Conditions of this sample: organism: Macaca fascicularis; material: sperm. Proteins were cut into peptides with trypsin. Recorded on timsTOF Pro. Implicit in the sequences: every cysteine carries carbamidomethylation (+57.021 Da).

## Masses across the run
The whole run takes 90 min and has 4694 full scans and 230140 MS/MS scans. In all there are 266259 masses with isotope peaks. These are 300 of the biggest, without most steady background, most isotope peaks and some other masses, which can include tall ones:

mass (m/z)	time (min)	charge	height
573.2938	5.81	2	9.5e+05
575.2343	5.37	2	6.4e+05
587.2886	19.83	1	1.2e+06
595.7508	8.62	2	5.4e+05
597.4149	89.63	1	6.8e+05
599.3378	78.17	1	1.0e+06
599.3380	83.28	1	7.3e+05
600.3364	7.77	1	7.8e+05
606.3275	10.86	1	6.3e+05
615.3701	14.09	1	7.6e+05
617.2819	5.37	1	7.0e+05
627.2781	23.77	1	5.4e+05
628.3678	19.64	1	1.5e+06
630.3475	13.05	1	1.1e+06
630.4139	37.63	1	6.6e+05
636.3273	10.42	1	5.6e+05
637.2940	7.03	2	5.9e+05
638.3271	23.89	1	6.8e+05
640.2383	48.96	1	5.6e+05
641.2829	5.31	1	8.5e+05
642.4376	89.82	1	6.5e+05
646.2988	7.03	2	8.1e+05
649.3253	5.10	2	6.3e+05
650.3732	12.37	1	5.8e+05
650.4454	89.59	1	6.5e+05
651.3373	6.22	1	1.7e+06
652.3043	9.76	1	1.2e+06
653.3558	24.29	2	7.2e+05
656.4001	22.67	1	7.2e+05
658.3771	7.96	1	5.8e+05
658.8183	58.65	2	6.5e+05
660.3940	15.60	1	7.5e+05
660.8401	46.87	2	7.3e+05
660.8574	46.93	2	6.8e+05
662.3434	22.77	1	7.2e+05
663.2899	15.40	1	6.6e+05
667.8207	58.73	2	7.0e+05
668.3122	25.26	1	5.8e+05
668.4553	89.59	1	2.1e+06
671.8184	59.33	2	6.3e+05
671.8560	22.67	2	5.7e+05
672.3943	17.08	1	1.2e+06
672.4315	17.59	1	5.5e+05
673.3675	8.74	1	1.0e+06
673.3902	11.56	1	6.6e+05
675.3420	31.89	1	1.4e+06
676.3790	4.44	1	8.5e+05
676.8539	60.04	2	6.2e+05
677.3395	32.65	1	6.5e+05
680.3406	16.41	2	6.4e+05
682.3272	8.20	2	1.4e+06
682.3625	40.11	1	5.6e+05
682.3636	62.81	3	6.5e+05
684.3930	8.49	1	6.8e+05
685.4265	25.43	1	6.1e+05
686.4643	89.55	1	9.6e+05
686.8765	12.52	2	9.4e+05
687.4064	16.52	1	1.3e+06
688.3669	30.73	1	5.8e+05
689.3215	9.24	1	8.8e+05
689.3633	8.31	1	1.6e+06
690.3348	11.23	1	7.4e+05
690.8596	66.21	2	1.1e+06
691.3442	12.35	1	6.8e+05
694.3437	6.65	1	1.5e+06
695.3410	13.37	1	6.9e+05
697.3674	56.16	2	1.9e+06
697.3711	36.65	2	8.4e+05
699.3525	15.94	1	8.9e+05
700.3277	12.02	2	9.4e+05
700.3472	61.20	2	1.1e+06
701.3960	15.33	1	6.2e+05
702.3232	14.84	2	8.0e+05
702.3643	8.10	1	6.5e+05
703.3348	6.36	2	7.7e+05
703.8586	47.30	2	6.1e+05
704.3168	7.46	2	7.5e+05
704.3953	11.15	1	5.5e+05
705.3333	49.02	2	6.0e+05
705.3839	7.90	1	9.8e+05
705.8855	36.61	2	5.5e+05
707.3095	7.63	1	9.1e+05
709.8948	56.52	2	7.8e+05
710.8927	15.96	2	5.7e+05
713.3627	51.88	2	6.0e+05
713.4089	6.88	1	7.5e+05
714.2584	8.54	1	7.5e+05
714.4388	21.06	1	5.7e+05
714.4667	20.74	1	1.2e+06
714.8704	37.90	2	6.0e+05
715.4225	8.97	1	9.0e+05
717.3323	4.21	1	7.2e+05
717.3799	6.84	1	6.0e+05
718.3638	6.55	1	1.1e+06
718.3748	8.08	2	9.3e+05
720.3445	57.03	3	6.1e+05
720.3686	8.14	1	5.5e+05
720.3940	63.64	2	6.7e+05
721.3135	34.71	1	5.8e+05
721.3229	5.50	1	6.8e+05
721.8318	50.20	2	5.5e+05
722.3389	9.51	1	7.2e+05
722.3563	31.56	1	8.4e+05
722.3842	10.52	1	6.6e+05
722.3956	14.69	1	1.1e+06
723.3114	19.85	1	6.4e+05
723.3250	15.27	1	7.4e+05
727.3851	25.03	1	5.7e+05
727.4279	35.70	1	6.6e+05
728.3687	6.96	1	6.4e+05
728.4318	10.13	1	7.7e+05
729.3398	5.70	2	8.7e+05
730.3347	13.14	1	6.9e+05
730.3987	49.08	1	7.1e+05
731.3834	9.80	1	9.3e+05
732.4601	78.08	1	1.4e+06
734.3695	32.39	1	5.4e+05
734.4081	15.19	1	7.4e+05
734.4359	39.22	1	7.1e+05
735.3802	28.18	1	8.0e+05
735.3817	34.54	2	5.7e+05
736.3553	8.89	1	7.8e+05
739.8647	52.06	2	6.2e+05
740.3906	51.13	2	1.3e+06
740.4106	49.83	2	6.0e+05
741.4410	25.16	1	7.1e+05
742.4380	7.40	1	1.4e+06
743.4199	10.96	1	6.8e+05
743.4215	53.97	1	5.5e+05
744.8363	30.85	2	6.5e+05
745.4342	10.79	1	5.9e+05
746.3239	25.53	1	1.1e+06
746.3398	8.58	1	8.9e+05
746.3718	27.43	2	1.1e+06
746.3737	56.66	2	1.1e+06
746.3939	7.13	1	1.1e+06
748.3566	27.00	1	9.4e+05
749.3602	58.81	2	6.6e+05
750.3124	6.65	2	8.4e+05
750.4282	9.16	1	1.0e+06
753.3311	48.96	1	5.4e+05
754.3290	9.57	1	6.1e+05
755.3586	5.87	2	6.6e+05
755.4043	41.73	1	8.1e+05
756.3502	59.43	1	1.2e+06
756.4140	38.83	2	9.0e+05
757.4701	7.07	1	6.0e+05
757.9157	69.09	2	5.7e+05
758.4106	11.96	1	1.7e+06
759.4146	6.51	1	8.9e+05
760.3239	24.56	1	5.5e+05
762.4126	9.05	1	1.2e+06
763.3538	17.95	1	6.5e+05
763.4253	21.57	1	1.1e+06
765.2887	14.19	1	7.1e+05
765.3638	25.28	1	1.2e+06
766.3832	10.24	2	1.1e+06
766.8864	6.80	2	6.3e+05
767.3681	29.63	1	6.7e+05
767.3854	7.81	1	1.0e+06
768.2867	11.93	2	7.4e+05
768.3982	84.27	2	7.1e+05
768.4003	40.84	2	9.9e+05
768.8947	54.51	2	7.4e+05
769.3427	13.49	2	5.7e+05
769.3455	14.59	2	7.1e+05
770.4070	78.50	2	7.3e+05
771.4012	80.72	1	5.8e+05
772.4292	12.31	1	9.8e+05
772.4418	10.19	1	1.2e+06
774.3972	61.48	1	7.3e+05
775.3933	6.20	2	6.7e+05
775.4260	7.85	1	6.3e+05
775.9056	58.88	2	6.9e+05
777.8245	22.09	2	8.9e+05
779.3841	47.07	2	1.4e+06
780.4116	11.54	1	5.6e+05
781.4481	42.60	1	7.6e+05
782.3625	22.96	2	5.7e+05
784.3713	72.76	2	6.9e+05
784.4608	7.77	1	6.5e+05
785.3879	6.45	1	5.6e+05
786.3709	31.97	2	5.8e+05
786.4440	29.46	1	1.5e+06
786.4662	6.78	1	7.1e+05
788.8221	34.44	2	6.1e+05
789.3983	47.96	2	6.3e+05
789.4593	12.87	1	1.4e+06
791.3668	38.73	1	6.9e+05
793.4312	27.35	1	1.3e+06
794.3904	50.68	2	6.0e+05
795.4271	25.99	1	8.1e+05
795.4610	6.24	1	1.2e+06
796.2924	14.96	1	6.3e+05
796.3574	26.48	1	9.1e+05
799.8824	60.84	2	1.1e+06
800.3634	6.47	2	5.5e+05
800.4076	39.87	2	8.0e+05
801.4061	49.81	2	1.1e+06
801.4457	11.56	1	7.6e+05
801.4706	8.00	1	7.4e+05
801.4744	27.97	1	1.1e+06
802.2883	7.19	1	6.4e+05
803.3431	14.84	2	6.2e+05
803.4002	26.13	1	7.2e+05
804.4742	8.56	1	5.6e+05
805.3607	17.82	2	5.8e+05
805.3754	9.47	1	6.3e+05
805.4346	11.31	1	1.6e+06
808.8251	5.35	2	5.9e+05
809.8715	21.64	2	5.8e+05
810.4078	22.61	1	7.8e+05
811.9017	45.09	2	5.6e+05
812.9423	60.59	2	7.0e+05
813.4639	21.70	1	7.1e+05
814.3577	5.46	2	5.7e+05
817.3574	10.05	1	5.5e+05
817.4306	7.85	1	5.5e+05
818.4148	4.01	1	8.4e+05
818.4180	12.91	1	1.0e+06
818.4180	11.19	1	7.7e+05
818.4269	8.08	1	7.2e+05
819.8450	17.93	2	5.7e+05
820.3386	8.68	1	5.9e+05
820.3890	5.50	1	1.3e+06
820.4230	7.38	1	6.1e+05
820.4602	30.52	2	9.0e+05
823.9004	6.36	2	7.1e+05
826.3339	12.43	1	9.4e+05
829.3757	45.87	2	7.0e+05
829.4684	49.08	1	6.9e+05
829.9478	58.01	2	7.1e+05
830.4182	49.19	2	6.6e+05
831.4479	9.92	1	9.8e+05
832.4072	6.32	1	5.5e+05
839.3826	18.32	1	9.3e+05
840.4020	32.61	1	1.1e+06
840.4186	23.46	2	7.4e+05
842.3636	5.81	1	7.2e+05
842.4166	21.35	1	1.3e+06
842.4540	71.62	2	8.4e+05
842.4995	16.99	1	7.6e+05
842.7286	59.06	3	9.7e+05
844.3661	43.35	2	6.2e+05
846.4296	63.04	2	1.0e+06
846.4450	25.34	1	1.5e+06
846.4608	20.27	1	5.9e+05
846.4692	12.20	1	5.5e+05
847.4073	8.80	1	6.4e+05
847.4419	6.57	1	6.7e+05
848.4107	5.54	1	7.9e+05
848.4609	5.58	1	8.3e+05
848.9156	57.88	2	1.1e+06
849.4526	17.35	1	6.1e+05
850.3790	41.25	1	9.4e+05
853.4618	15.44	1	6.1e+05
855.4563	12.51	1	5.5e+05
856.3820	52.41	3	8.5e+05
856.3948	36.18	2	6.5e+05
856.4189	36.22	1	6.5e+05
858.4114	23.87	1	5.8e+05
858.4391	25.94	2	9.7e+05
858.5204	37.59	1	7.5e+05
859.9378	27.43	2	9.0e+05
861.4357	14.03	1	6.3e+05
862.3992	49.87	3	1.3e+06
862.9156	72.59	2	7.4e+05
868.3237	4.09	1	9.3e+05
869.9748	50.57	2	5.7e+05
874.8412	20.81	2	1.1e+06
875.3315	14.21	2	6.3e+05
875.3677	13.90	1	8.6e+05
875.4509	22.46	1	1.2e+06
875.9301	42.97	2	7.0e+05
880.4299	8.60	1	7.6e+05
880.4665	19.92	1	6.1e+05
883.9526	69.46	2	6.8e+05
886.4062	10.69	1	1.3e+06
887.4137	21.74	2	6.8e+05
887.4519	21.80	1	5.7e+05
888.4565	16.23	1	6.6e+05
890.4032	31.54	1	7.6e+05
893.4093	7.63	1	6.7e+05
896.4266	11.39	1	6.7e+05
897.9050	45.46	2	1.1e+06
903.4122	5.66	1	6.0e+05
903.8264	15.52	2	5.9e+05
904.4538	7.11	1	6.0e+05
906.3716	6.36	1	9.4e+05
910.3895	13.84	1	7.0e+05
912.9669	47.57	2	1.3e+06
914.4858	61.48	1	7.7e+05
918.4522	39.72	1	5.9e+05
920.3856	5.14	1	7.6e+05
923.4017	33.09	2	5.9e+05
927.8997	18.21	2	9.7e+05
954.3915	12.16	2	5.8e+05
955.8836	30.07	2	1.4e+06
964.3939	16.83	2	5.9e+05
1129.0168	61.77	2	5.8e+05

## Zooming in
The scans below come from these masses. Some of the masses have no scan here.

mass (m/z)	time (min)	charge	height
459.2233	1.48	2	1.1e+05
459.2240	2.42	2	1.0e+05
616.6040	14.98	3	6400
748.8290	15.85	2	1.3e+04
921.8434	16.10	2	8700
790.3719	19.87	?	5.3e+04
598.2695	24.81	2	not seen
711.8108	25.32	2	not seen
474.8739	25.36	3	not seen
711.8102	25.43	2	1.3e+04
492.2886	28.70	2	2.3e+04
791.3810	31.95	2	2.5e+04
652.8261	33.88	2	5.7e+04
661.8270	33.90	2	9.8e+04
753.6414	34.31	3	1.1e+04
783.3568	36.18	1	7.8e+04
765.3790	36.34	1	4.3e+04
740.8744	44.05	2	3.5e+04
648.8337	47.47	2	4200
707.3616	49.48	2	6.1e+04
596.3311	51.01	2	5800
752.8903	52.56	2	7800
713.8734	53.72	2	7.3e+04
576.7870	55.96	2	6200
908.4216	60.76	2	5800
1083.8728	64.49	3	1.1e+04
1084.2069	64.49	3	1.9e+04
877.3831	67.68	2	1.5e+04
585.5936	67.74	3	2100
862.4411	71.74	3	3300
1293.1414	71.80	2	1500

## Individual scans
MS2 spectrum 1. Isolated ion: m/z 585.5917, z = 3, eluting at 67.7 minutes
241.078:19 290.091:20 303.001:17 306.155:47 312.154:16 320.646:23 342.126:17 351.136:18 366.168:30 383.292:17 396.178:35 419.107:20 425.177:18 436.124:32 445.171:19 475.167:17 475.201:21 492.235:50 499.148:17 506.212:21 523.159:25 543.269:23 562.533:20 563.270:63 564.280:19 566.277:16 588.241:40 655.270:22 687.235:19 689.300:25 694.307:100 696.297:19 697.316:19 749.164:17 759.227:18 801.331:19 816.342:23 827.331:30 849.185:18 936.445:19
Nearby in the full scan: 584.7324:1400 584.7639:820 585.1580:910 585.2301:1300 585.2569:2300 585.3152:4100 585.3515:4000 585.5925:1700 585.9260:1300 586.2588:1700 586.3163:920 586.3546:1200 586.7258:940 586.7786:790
Putative peptide: LSEEETEELMAWMR via the M+1 peak (99%)
Peak identities: y5 694.31; y4 563.27; y3 492.24; y2 306.16; b5 588.24; b6 689.30; y3-NH3 475.20; y7 936.45; b3-H2O 312.15

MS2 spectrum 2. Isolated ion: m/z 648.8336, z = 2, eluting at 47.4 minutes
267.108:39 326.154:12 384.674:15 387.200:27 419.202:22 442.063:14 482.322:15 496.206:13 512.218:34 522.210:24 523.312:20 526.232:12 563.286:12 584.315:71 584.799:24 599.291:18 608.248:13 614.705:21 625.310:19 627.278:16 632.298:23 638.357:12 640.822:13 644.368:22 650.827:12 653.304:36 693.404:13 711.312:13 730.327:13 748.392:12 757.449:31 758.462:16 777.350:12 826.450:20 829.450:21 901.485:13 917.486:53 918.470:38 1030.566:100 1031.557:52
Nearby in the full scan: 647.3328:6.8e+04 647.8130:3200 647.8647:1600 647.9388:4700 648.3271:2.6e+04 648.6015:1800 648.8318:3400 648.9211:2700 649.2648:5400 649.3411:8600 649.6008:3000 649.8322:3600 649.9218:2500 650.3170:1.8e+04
Putative peptide: EHLCLLQEVR (99%)
Peak identities: y8 1030.57; y9++ 584.32; y7 917.49; b2 267.11; b5 653.30; y6 757.45; b4-H2O 522.21; y5 644.37; a5 625.31

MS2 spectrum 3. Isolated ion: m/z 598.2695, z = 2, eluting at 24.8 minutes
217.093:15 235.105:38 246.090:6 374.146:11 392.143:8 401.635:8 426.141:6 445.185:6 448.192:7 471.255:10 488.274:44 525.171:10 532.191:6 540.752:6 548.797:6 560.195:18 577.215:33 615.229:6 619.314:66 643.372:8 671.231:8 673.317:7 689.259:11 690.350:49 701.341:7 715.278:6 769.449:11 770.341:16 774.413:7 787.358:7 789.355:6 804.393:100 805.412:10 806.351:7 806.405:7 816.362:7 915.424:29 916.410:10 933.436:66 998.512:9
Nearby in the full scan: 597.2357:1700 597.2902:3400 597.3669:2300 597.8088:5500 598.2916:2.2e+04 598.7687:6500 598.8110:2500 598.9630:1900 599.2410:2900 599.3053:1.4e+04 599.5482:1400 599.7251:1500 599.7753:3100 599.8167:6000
Putative peptide: DFENAMNQVK (99%)
Peak identities: y7 804.39; y8 933.44; y5 619.31; y6 690.35; y4 488.27; a2 235.11; b5 577.22; y8-H2O 915.42; b5-NH3 560.20; internal MNQ 374.15; y4-NH3 471.26; y8-NH3 916.41; b3 392.14; y6-NH3 673.32; y7-NH3 787.36; y9++ 540.75

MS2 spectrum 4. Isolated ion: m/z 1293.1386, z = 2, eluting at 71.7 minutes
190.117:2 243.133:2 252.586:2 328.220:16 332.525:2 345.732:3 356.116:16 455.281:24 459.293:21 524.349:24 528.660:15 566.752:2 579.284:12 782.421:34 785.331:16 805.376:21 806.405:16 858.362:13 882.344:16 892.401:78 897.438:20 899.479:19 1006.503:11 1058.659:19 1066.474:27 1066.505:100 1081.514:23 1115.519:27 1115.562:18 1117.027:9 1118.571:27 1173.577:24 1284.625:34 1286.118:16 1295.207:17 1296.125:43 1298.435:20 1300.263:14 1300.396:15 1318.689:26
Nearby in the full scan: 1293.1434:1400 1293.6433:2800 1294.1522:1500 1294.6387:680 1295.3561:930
Putative peptide: ELIVPTEDPSGESLIISPEEFQR (90%)
Peak identities: y7 892.40; b7 782.42; precursor-NH3++ 1284.63; y9 1118.57; y11 1318.69; b4 455.28; y6 805.38; b8 897.44; a3 328.22; y4 579.28; b2 243.13

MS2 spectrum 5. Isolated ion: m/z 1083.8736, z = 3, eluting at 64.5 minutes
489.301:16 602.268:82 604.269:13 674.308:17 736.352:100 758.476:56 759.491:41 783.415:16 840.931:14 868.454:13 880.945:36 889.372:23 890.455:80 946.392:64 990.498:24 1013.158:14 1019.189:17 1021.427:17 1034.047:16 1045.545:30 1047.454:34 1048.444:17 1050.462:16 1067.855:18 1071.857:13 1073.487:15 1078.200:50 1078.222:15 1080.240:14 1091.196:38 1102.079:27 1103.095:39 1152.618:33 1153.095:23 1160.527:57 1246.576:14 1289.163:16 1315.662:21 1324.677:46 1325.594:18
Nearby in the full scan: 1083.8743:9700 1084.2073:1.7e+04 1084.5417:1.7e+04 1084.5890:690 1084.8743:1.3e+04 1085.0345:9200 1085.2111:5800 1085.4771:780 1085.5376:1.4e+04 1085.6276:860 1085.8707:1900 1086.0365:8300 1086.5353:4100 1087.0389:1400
Putative peptide: LVYLLRPPVESYCSTPTLLTGDTAPEDNK (90%)
Peak identities: y14++ 736.35; y5 602.27; y9 946.39; y11 1160.53; b6 758.48; precursor-NH3+++ 1078.20; b24++ 1324.68; b15-H2O++ 880.95; y10 1047.45; b20++ 1152.62; b18++ 1045.55; b19++ 1102.08; y8 889.37; b24-H2O++ 1315.66; b4 489.30; b23++ 1289.16; y27+++ 1013.16; y23++ 1246.58

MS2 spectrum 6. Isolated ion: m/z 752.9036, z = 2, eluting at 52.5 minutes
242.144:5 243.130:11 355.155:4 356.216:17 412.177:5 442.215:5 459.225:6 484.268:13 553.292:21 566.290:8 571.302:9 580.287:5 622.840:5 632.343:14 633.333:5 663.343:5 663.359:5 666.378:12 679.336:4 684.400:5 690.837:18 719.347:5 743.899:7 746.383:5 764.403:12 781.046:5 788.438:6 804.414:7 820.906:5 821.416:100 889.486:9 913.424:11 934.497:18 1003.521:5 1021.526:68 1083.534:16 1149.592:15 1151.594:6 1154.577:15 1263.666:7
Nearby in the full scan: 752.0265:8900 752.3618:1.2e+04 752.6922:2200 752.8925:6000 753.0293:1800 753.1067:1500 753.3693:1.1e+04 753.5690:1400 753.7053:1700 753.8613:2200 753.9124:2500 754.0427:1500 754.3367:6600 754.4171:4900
Putative peptide: LELQSIGTNNFLR (99%)
Peak identities: y7 821.42; y9 1021.53; b5-H2O 553.29; y8 934.50; b3 356.22; y10 1149.59; b4 484.27; b6-H2O 666.38; y6 764.40; b2 243.13; b5 571.30; y10-H2O++ 566.29; precursor-H2O++ 743.90; y9-H2O 1003.52; y11-H2O++ 622.84; y5 663.36; b6 684.40; y6-H2O 746.38

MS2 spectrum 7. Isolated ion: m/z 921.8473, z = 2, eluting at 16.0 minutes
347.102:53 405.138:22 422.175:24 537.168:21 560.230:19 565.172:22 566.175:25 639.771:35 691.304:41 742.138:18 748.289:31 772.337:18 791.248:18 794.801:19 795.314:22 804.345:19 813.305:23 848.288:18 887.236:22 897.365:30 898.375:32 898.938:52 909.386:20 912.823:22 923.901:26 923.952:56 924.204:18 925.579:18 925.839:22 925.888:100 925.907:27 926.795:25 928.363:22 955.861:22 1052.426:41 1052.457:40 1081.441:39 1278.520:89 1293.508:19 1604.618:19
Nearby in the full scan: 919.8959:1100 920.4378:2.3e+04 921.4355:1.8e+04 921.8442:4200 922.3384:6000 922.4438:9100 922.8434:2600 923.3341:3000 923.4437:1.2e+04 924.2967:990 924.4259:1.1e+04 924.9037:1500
Putative peptide: SMEGCPEGTTEEMCPK (75%)
Peak identities: y11 1278.52; y9 1052.43; y11++ 639.77; y13++ 748.29; precursor-H2O++ 912.82; b4 405.14; b5 565.17; b8 848.29; b7 791.25

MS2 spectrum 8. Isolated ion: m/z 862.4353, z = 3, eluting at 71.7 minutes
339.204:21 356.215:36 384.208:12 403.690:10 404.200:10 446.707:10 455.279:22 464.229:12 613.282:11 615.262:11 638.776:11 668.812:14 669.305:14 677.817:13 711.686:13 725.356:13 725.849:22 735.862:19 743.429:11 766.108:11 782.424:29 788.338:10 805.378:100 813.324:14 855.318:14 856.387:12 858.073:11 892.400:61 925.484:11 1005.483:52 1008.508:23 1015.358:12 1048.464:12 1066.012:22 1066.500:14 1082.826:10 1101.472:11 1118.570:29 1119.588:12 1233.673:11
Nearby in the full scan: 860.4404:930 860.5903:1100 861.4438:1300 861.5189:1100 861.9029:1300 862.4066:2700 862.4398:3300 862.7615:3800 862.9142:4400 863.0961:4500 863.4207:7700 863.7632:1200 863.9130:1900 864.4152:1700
The same neutral mass as scan 4, at another charge and at about the same time. Shared peaks include scan 4's b4, b7, y6, y7 and y9.
Putative peptide: ELIVPTEDPSGESLIISPEEFQR (90%)
Peak identities: y6 805.38; y7 892.40; y8 1005.48; b3 356.22; y9 1118.57; b7 782.42; y19++ 1066.01; b4 455.28; y7++ 446.71; y6-NH3 788.34

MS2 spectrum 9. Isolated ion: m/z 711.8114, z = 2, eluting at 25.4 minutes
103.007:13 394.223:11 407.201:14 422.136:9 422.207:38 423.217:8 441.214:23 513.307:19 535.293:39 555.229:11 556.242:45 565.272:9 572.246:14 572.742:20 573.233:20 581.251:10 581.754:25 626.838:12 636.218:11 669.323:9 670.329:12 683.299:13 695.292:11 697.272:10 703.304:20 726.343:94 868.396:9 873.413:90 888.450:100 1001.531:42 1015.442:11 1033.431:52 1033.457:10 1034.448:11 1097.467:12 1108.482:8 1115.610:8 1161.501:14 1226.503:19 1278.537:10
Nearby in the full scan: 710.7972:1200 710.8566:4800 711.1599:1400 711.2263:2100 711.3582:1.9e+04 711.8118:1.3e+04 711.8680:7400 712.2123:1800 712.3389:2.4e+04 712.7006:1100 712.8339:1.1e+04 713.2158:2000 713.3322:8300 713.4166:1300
Putative peptide: GGFQCFGLDEHR (99%)
Peak identities: y6 726.34; y7 873.41; y4 556.24; y3 441.21; precursor-NH3++ 703.30; y9-NH3++ 572.74; y9-H2O++ 572.25; y9 1161.50; y11++ 683.30; y8-H2O 1015.44; b6 697.27; y9++ 581.25; y8 1033.46; y5 669.32
Further peaks fit a co-eluting peptide: GGGHILPYDQPLR, 2+, precursor 711.87. Ions: y4 513.31; b6 535.29; y7 888.45; y8 1001.53

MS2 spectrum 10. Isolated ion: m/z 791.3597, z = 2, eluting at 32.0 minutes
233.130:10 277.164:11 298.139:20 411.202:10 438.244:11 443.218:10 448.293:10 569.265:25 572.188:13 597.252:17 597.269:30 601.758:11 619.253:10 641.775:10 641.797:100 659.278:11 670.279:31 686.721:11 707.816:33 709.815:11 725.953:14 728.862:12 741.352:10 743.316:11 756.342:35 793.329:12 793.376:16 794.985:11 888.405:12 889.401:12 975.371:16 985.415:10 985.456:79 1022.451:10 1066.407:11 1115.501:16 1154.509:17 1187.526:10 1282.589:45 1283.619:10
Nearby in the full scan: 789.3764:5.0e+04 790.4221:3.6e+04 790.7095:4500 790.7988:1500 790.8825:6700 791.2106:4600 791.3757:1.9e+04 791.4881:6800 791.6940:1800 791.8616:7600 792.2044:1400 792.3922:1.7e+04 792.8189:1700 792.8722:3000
Putative peptide: APMPAEPFDNTTYK (90%)
Peak identities: y11++ 641.80; y8 985.46; y11 1282.59; b6 597.27; internal PAE 298.14; y7 isotope 889.40; y7 888.41

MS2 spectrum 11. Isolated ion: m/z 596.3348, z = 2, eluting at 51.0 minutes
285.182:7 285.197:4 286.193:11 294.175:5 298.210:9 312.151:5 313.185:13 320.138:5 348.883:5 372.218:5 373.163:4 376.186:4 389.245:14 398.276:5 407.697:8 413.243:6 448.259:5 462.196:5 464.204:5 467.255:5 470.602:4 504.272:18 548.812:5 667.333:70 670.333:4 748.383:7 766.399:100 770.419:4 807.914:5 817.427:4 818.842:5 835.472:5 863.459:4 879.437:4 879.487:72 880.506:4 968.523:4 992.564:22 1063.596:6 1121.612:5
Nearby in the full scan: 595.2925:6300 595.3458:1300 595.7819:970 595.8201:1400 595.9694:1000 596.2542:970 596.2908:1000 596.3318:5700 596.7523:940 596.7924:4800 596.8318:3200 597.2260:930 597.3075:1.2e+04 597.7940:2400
Putative peptide: AGALLVYDITR (99%)
Peak identities: y6 766.40; y7 879.49; y5 667.33; y8 992.56; y4 504.27; y3 389.25; b4 313.19; internal ALL 298.21; y6-H2O 748.38; y9 1063.60; y3-NH3 372.22

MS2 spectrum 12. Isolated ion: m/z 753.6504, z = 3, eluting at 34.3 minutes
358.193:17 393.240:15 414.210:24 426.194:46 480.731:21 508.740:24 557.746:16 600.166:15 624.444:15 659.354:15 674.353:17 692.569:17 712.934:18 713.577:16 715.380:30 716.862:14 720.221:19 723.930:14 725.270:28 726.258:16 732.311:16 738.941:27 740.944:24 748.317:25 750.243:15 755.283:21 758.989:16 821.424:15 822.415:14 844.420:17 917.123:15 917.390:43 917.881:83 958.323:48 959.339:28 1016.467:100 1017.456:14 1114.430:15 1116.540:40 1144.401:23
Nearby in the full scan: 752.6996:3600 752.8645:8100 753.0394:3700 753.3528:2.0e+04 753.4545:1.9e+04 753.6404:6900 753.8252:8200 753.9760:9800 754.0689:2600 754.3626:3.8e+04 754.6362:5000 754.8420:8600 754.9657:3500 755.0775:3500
Putative peptide: VGT[-18.0106]GEPCCDWVGDEGAGHFVK (25%) or VGTGE[-18.0106]PCCDWVGDEGAGHFVK (10%)
Positional isomers that this scan does not fully resolve.
Peak identities for the leading candidate: y10 1016.47; b9 958.32; b5 426.19; y7 715.38; y10++ 508.74; b10 1144.40; y8 844.42; y7++ 358.19; y3 393.24

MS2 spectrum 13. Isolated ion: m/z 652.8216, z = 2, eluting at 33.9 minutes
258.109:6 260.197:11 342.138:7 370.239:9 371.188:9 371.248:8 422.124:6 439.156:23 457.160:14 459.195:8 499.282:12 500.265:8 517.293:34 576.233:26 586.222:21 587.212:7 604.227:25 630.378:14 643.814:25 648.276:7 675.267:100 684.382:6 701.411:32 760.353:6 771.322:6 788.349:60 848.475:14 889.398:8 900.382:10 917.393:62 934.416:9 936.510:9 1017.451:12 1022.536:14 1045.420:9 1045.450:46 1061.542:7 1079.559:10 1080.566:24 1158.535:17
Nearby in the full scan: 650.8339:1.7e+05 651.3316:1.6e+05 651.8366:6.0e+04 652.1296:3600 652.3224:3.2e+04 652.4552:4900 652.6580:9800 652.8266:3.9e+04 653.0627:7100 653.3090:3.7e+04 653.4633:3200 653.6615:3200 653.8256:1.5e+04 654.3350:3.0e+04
Putative peptide: QD[-18.0106]GSSFALEQLK (85%)
Peak identities: b7 675.27; b9 917.39; b8 788.35; b10 1045.45; y4 517.29; y6 701.41; a6 576.23; precursor-H2O++ 643.81; b6 604.23; b5-H2O 439.16; b6-H2O 586.22; b11 1158.54; y9 1022.54; y5 630.38; y7 848.48; b5 457.16; y4-H2O 499.28; a10 1017.45; y2 260.20; b9-NH3 900.38; y10 1079.56; internal LEQ 371.19; y3-H2O 370.24; a9 889.40; y4-NH3 500.27; b6-NH3 587.21; y10-H2O 1061.54; y6-NH3 684.38; b8-NH3 771.32; a8 760.35

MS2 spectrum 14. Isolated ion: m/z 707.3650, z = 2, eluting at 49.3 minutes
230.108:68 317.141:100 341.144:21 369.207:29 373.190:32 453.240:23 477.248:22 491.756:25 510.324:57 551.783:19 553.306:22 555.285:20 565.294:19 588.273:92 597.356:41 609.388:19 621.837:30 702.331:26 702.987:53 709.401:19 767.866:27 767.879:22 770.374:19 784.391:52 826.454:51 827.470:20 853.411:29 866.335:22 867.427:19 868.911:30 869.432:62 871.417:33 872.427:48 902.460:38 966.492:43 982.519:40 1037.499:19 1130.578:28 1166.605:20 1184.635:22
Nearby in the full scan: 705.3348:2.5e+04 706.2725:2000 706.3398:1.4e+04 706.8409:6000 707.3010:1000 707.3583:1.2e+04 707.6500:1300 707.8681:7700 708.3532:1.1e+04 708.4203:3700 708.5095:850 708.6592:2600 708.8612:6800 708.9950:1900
Putative peptide: VLCSQPVSILSPN (99%)
Peak identities: y3 317.14; b5 588.27; y2 230.11; internal PVSIL 510.32; b7 784.39; y8 826.45; b9-H2O 966.49; internal PVSILS 597.36; b8 871.42; b8-H2O 853.41; b11-H2O 1166.61

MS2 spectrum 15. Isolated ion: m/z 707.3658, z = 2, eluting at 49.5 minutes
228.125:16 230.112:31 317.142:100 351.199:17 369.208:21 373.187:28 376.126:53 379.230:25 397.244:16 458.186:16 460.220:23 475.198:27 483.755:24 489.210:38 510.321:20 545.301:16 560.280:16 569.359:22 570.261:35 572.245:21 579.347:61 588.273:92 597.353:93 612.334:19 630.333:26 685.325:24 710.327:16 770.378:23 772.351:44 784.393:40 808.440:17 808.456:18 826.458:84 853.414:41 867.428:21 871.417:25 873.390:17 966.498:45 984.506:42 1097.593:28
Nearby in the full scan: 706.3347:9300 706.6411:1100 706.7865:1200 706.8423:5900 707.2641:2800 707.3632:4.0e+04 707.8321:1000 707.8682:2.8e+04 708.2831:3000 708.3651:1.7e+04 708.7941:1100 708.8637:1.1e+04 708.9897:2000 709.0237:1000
The same precursor as scan 14 and at about the same time. The peaks in common include scan 14's b5, b7, b8, y2, y3 and y8.
Putative peptide: VLCSQPVSILSPN (99%)
Peak identities: y3 317.14; internal PVSILS 597.35; b5 588.27; y8 826.46; internal CSQ 376.13; b9-H2O 966.50; b9 984.51; b8-H2O 853.41; b7 784.39; internal LCSQ 489.21; b5-H2O 570.26; y2 230.11; b10 1097.59; b3 373.19; y6 630.33; b8 871.42; b6 685.33; b4 460.22; internal PVSIL 510.32; y6-H2O 612.33; y8-H2O 808.46; a5 560.28

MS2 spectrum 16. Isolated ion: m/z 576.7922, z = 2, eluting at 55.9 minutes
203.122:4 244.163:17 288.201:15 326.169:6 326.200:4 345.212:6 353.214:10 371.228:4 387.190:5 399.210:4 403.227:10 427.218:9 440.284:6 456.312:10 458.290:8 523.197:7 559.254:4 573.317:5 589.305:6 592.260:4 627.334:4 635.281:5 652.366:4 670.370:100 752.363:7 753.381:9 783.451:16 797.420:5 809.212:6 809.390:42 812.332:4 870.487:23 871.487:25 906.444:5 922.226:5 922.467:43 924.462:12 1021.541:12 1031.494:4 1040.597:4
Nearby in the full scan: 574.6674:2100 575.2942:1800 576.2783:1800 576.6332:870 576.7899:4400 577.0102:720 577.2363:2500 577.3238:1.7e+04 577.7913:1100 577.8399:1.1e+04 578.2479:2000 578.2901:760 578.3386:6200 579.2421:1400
Putative peptide: MVLGYWDIR (99%)
Peak identities: y7 922.47; y6 809.39; y2 288.20; y8 1021.54; y3 403.23; y5 752.36; y4 589.31; a2 203.12

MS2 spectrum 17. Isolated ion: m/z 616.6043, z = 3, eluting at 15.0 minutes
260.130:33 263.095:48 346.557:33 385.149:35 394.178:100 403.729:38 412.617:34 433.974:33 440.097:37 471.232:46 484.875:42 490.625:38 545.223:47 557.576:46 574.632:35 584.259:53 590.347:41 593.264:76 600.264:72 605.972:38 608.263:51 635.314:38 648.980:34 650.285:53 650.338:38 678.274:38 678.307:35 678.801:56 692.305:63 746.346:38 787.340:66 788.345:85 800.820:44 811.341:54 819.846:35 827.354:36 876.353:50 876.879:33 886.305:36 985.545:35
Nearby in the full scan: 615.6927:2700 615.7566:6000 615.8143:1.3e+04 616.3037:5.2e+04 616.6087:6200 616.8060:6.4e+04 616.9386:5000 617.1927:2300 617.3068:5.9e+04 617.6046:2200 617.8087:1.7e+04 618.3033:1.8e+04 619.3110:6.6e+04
Putative peptide: PPQSSFASCVHGQCGTK (80%)
Peak identities: y7++ 394.18; y5 593.26; y7 787.34; b13++ 692.31; y6 650.29; b15++ 800.82; y15++ 827.35

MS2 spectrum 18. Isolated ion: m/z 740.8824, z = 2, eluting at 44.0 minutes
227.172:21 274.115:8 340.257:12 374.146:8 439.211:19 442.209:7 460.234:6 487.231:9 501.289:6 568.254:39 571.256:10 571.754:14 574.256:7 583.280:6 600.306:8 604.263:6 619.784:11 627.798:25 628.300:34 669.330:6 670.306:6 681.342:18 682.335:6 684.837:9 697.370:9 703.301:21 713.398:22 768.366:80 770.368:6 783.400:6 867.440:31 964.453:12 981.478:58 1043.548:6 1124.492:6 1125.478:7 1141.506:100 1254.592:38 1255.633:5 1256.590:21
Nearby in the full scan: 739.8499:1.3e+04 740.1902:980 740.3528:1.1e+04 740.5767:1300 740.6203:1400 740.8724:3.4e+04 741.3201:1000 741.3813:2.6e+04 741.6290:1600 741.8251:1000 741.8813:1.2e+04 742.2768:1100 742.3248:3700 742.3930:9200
Putative peptide: ILICNVSLEYEK (99%)
Peak identities: y9 1141.51; y6 768.37; y8 981.48; y4 568.25; y10 1254.59; y10++ isotope 628.30; y7 867.44; y10++ 627.80; b6 713.40; b2 227.17; y3 439.21; y5 681.34; b3 340.26; y8-NH3 964.45; y9++ 571.26; internal ICNV 487.23; internal CNV 374.15; b7-NH3 783.40; y9-NH3 1124.49

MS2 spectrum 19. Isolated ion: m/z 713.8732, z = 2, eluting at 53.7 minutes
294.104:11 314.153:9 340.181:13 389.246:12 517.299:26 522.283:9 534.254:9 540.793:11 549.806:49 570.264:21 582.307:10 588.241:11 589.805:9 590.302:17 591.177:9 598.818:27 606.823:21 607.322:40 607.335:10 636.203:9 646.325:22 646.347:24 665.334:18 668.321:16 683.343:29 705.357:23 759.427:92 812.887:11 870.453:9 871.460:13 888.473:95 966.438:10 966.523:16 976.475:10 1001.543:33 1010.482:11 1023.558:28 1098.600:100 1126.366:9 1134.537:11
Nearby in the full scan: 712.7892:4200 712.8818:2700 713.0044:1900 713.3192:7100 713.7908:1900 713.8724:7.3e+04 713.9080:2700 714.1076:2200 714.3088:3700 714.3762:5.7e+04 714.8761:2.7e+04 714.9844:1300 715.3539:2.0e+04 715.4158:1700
Putative peptide: DVNPLELEQTIR (99%)
Peak identities: y9 1098.60; y7 888.47; y6 759.43; y9++ 549.81; y8 1001.54; y4 517.30; y5 646.35; precursor-NH3++ 705.36; y10++ 606.82; b6 668.32; internal PLE 340.18; y7-NH3 871.46; y3 389.25; y9-H2O++ 540.79; internal PLELE 582.31; y7-H2O 870.45

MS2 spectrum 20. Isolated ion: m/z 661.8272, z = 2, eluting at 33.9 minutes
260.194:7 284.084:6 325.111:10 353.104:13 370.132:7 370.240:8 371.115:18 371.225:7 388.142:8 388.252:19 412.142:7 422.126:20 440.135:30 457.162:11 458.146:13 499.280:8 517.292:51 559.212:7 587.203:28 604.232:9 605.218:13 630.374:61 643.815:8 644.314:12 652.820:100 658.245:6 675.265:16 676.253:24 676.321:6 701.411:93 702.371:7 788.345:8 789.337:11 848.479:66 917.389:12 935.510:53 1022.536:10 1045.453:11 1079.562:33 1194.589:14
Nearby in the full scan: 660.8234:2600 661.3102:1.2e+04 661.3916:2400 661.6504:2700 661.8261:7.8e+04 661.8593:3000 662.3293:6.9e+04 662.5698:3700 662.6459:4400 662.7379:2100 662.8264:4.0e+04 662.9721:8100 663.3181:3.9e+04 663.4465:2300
Compared with scan 13, this peptide measures about 18.01 Da heavier. The peaks in common include that scan's y2, y4, y5, y6, y7, y9 and y10.
Putative peptide: QDGSSFALEQLK (99%)
Peak identities: precursor-H2O++ 652.82; y6 701.41; y7 848.48; y5 630.37; y8 935.51; y4 517.29; y10 1079.56; b7-NH3 676.25; y3 388.25; b4-NH3 371.12; b7-H2O 675.27; y11 1194.59; b5-NH3 458.15; b6-NH3 605.22; b9-H2O 917.39; b5-H2O 457.16; b10-H2O 1045.45; b8-NH3 789.34; y9 1022.54; b6-H2O 604.23; b4 388.14; y3-H2O 370.24; y4-H2O 499.28; b8-H2O 788.35; b4-H2O 370.13; y2 260.19; y3-NH3 371.23; b3-NH3 284.08

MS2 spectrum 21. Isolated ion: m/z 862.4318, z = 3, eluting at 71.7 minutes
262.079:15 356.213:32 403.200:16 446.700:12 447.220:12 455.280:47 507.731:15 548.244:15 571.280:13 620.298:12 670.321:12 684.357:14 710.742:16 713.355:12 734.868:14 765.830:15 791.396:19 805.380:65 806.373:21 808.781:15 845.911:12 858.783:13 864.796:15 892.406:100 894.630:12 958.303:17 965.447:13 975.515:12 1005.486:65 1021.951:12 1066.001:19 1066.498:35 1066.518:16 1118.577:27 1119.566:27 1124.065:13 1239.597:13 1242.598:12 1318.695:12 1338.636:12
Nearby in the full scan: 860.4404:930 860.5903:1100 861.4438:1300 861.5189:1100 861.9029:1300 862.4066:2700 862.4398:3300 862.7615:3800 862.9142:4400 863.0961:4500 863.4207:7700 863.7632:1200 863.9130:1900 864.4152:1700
Same precursor as scan 8 and at about the same time. The peaks in common include scan 8's b3, b4, y6, y7, y7++, y8, y9 and y19++.
Putative peptide: ELIVPTEDPSGESLIISPEEFQR (90%)
Peak identities: y7 892.41; y6 805.38; y8 1005.49; b4 455.28; y19++ isotope 1066.50; b3 356.21; y9 1118.58; y19++ 1066.00; y6++ 403.20; y11 1318.70; y7++ 446.70

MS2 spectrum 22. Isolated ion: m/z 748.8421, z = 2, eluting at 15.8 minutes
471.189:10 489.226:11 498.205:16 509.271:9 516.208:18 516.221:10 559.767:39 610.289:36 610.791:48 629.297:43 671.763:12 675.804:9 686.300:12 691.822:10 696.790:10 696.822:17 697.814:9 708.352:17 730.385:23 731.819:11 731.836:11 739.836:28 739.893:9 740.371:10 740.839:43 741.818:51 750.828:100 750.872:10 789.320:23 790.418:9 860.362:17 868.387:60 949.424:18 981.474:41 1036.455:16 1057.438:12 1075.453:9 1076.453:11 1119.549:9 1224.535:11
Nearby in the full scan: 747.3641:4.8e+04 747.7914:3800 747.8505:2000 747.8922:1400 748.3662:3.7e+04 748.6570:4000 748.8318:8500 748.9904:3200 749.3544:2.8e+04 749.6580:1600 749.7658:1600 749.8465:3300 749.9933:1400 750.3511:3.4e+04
Putative peptide: NYTHICAGASAFGK (99%)
Peak identities: y9 868.39; y12++ isotope 610.79; b5 629.30; y10 981.47; y11++ 559.77; y12++ 610.29; precursor-H2O++ 739.84; b6 789.32; b7 860.36; y8 708.35; b4-H2O 498.21; b10-H2O 1057.44; b10 isotope 1076.45; y13++ 691.82; b4 516.22; b10 1075.45; y5 509.27

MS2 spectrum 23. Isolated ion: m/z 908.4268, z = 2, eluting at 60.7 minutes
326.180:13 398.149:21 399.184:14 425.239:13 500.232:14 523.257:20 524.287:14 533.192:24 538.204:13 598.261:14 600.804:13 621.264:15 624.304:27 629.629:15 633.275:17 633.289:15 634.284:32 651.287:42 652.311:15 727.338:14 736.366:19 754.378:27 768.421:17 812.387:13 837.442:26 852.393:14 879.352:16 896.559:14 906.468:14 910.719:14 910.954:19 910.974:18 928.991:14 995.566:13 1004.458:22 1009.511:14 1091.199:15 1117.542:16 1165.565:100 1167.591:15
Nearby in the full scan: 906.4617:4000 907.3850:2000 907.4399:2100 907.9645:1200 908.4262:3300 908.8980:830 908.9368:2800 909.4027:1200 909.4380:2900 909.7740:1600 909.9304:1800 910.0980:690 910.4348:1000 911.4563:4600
Putative peptide: YESSALPAGQLTSLSEY (90%)
Peak identities: y11 1165.57; b6 651.29; b10 1004.46; y3 398.15; b11 1117.54; b6-H2O 633.29; y5 598.26; b5 538.20; y7 812.39

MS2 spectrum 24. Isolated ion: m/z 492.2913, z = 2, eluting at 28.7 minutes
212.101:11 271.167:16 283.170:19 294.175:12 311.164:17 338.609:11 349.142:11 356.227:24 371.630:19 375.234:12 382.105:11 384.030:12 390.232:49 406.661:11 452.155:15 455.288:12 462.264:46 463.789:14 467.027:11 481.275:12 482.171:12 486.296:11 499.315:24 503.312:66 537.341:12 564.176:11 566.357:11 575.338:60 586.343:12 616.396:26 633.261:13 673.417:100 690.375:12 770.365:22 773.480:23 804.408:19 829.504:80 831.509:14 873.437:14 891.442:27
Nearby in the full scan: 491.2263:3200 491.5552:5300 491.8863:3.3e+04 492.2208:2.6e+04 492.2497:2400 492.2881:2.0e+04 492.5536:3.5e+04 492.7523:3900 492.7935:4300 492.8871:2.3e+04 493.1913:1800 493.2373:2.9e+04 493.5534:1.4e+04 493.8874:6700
Putative peptide: GPGVGLLGVSK (99%)
Peak identities: y7 673.42; y9 829.50; y5 503.31; y4 390.23; y6 616.40; b4 311.16; y10++ 463.79; b6 481.28; b3 212.10; y5-NH3 486.30

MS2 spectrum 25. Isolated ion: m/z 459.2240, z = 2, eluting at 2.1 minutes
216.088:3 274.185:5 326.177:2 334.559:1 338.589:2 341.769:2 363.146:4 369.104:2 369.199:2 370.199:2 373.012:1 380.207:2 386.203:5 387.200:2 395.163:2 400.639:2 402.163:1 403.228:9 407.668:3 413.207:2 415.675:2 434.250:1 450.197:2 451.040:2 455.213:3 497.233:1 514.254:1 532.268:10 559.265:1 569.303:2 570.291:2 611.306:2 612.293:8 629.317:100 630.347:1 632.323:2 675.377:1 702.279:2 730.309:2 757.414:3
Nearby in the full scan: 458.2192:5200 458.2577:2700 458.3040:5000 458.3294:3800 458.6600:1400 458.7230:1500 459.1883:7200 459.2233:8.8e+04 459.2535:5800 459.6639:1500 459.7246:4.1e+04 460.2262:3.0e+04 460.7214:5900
Putative peptide: CKPEEVR (99%)
Peak identities: y5 629.32; y4 532.27; y3 403.23; y5-NH3 612.29; y2 274.19; y3-NH3 386.20; internal PEEV 455.21; y6 757.41; y5-H2O 611.31; y4-H2O 514.25

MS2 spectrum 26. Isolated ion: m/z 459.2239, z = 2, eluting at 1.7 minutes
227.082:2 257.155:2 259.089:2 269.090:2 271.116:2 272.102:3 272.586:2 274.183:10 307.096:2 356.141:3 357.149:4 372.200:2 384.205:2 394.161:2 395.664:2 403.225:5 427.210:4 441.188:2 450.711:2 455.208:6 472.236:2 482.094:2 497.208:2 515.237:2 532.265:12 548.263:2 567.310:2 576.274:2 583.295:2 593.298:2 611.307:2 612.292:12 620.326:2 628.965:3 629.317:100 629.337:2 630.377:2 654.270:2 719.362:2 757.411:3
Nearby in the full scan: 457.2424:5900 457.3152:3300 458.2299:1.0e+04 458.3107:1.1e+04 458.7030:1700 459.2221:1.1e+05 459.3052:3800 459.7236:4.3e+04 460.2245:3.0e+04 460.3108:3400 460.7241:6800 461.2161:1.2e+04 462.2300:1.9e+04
Same precursor as scan 25 and at about the same time. The peaks in common include scan 25's y2, y3, y4, y5 and y6.
Putative peptide: CKPEEVR (99%)
Peak identities: y5 629.32; y5-NH3 612.29; y4 532.27; y2 274.18; internal PEEV 455.21; y3 403.23; internal PEE 356.14; y6 757.41; b2-NH3 272.10; y5-H2O 611.31; y4-NH3 515.24; internal EE 259.09; b4-H2O 497.21; y2-NH3 257.16; b2-H2O 271.12; precursor-NH3++ 450.71

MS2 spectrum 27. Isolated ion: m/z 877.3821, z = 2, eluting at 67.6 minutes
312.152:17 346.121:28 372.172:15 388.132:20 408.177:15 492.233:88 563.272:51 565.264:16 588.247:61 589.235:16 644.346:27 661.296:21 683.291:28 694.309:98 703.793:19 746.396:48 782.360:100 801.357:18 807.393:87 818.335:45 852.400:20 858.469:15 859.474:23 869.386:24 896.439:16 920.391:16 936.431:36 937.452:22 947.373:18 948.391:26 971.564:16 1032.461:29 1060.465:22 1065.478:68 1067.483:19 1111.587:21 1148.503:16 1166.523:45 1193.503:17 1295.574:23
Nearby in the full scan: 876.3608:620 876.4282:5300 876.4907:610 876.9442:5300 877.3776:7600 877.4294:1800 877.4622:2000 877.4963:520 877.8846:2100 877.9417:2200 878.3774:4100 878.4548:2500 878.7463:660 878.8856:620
Putative peptide: LSEEETEELMAWMR (99%)
Peak identities: y5 694.31; y3 492.23; y6 807.39; y8 1065.48; b5 588.25; y4 563.27; b7 818.34; y9 1166.52; y7 936.43; a9 1032.46; internal SEE 346.12; y10 1295.57; b9 1060.47; internal EEE 388.13; y11-H2O++ 703.79; b8 947.37; b3-H2O 312.15; y9-H2O 1148.50; internal EEL 372.17

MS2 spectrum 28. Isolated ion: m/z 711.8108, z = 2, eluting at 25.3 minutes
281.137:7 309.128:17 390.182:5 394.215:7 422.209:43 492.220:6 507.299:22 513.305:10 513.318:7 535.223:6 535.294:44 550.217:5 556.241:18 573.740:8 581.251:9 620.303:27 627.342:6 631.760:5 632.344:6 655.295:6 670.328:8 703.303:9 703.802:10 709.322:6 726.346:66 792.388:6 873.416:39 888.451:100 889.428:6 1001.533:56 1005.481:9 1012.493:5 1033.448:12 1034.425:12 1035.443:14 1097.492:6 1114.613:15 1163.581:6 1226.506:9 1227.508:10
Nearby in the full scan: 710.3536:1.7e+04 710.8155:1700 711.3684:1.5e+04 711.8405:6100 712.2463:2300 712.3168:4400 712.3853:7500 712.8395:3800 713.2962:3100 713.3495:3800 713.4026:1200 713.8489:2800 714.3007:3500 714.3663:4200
The same precursor as scan 9 and at about the same time. Recurring here: that scan's y4, y6, y7, y8 and y9++.
Putative peptide: GGFQCFGLDEHR (90%)
Peak identities: y6 726.35; y7 873.42; y4 556.24; y8 1033.45; precursor-NH3++ isotope 703.80; y9++ 581.25; precursor-NH3++ 703.30; y6-NH3 709.32; b5 550.22; b4 390.18
Further peaks fit a co-eluting peptide: GGGHILPYDQPLR, 2+, precursor 711.87. Ions: b4 309.13; b5 422.21; b6 535.29; b7 632.34; y7 888.45; y8 1001.53; y9 1114.61

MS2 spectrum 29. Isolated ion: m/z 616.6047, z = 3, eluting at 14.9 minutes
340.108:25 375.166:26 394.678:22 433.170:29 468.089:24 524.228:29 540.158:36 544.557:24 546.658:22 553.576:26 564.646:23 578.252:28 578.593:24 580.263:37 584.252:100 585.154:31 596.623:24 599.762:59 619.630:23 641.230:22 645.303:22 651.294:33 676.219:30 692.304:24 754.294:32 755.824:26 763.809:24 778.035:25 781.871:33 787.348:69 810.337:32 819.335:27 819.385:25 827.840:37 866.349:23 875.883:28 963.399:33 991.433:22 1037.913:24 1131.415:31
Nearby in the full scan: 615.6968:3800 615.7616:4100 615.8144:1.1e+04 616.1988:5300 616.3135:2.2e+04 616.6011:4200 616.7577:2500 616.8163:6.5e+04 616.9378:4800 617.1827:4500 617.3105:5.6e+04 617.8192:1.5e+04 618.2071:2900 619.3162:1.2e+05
Putative peptide: PPQSSFASCVHGQCGTK (45%)
Peak identities: y7 787.35; b11++ 599.76; y16++ 875.88; b13++ 692.30; b14-NH3++ 763.81

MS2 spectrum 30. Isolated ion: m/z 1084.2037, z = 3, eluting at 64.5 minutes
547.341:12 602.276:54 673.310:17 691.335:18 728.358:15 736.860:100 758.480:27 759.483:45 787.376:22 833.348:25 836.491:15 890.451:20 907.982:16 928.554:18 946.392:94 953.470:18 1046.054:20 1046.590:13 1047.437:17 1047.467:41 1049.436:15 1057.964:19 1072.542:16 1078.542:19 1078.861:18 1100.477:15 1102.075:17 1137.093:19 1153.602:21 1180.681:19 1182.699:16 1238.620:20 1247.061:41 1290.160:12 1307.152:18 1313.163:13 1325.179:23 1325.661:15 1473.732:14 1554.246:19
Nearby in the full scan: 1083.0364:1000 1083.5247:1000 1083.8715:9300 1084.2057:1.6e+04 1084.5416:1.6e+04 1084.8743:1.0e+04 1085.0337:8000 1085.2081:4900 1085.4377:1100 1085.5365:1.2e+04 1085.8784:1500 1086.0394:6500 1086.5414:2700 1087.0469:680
Putative peptide: no reliable match

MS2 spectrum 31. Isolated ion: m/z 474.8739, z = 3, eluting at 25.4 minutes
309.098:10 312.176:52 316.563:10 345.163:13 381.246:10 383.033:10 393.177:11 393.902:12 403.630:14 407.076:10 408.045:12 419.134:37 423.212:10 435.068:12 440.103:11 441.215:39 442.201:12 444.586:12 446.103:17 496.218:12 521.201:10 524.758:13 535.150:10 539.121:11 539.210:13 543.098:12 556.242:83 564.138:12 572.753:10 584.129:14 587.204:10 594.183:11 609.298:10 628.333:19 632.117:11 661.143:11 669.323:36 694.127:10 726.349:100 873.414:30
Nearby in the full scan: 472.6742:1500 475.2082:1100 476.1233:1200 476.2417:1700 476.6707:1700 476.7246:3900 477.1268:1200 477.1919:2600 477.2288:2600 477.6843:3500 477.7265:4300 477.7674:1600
Same neutral mass as scan 28, at another charge and at about the same time. Shared peaks include that scan's y4, y6 and y7.
Putative peptide: GGFQCFGLDEHR (99%)
Peak identities: y6 726.35; y4 556.24; y2 312.18; y3 441.22; y5 669.32; y7 873.41; y4-NH3 539.21; y3-H2O 423.21

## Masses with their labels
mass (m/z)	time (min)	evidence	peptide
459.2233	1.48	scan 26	CKPEEVR
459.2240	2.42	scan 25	CKPEEVR
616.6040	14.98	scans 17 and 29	PPQSSFASCVHGQCGTK (uncertain)
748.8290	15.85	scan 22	NYTHICAGASAFGK
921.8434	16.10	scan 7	SMEGCPEGTTEEMCPK (uncertain)
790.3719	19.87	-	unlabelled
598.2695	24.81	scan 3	DFENAMNQVK
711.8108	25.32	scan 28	GGFQCFGLDEHR
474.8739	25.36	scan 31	GGFQCFGLDEHR
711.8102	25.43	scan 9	GGFQCFGLDEHR
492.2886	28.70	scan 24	GPGVGLLGVSK
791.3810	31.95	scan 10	APMPAEPFDNTTYK
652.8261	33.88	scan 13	QD[-18.0106]GSSFALEQLK
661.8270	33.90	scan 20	QDGSSFALEQLK
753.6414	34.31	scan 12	VGT[-18.0106]GEPCCDWVGDEGAGHFVK (only a guess)
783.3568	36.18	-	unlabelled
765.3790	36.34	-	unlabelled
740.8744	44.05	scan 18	ILICNVSLEYEK
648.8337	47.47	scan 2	EHLCLLQEVR
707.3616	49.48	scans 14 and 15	VLCSQPVSILSPN
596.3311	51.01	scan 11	AGALLVYDITR
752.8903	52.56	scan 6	LELQSIGTNNFLR
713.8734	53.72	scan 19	DVNPLELEQTIR
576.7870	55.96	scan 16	MVLGYWDIR
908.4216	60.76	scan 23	YESSALPAGQLTSLSEY
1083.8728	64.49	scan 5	LVYLLRPPVESYCSTPTLLTGDTAPEDNK
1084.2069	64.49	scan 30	unlabelled
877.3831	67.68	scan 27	LSEEETEELMAWMR
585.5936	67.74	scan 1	LSEEETEELMAWMR via the M+1 peak
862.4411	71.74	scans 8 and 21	ELIVPTEDPSGESLIISPEEFQR
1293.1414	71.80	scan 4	ELIVPTEDPSGESLIISPEEFQR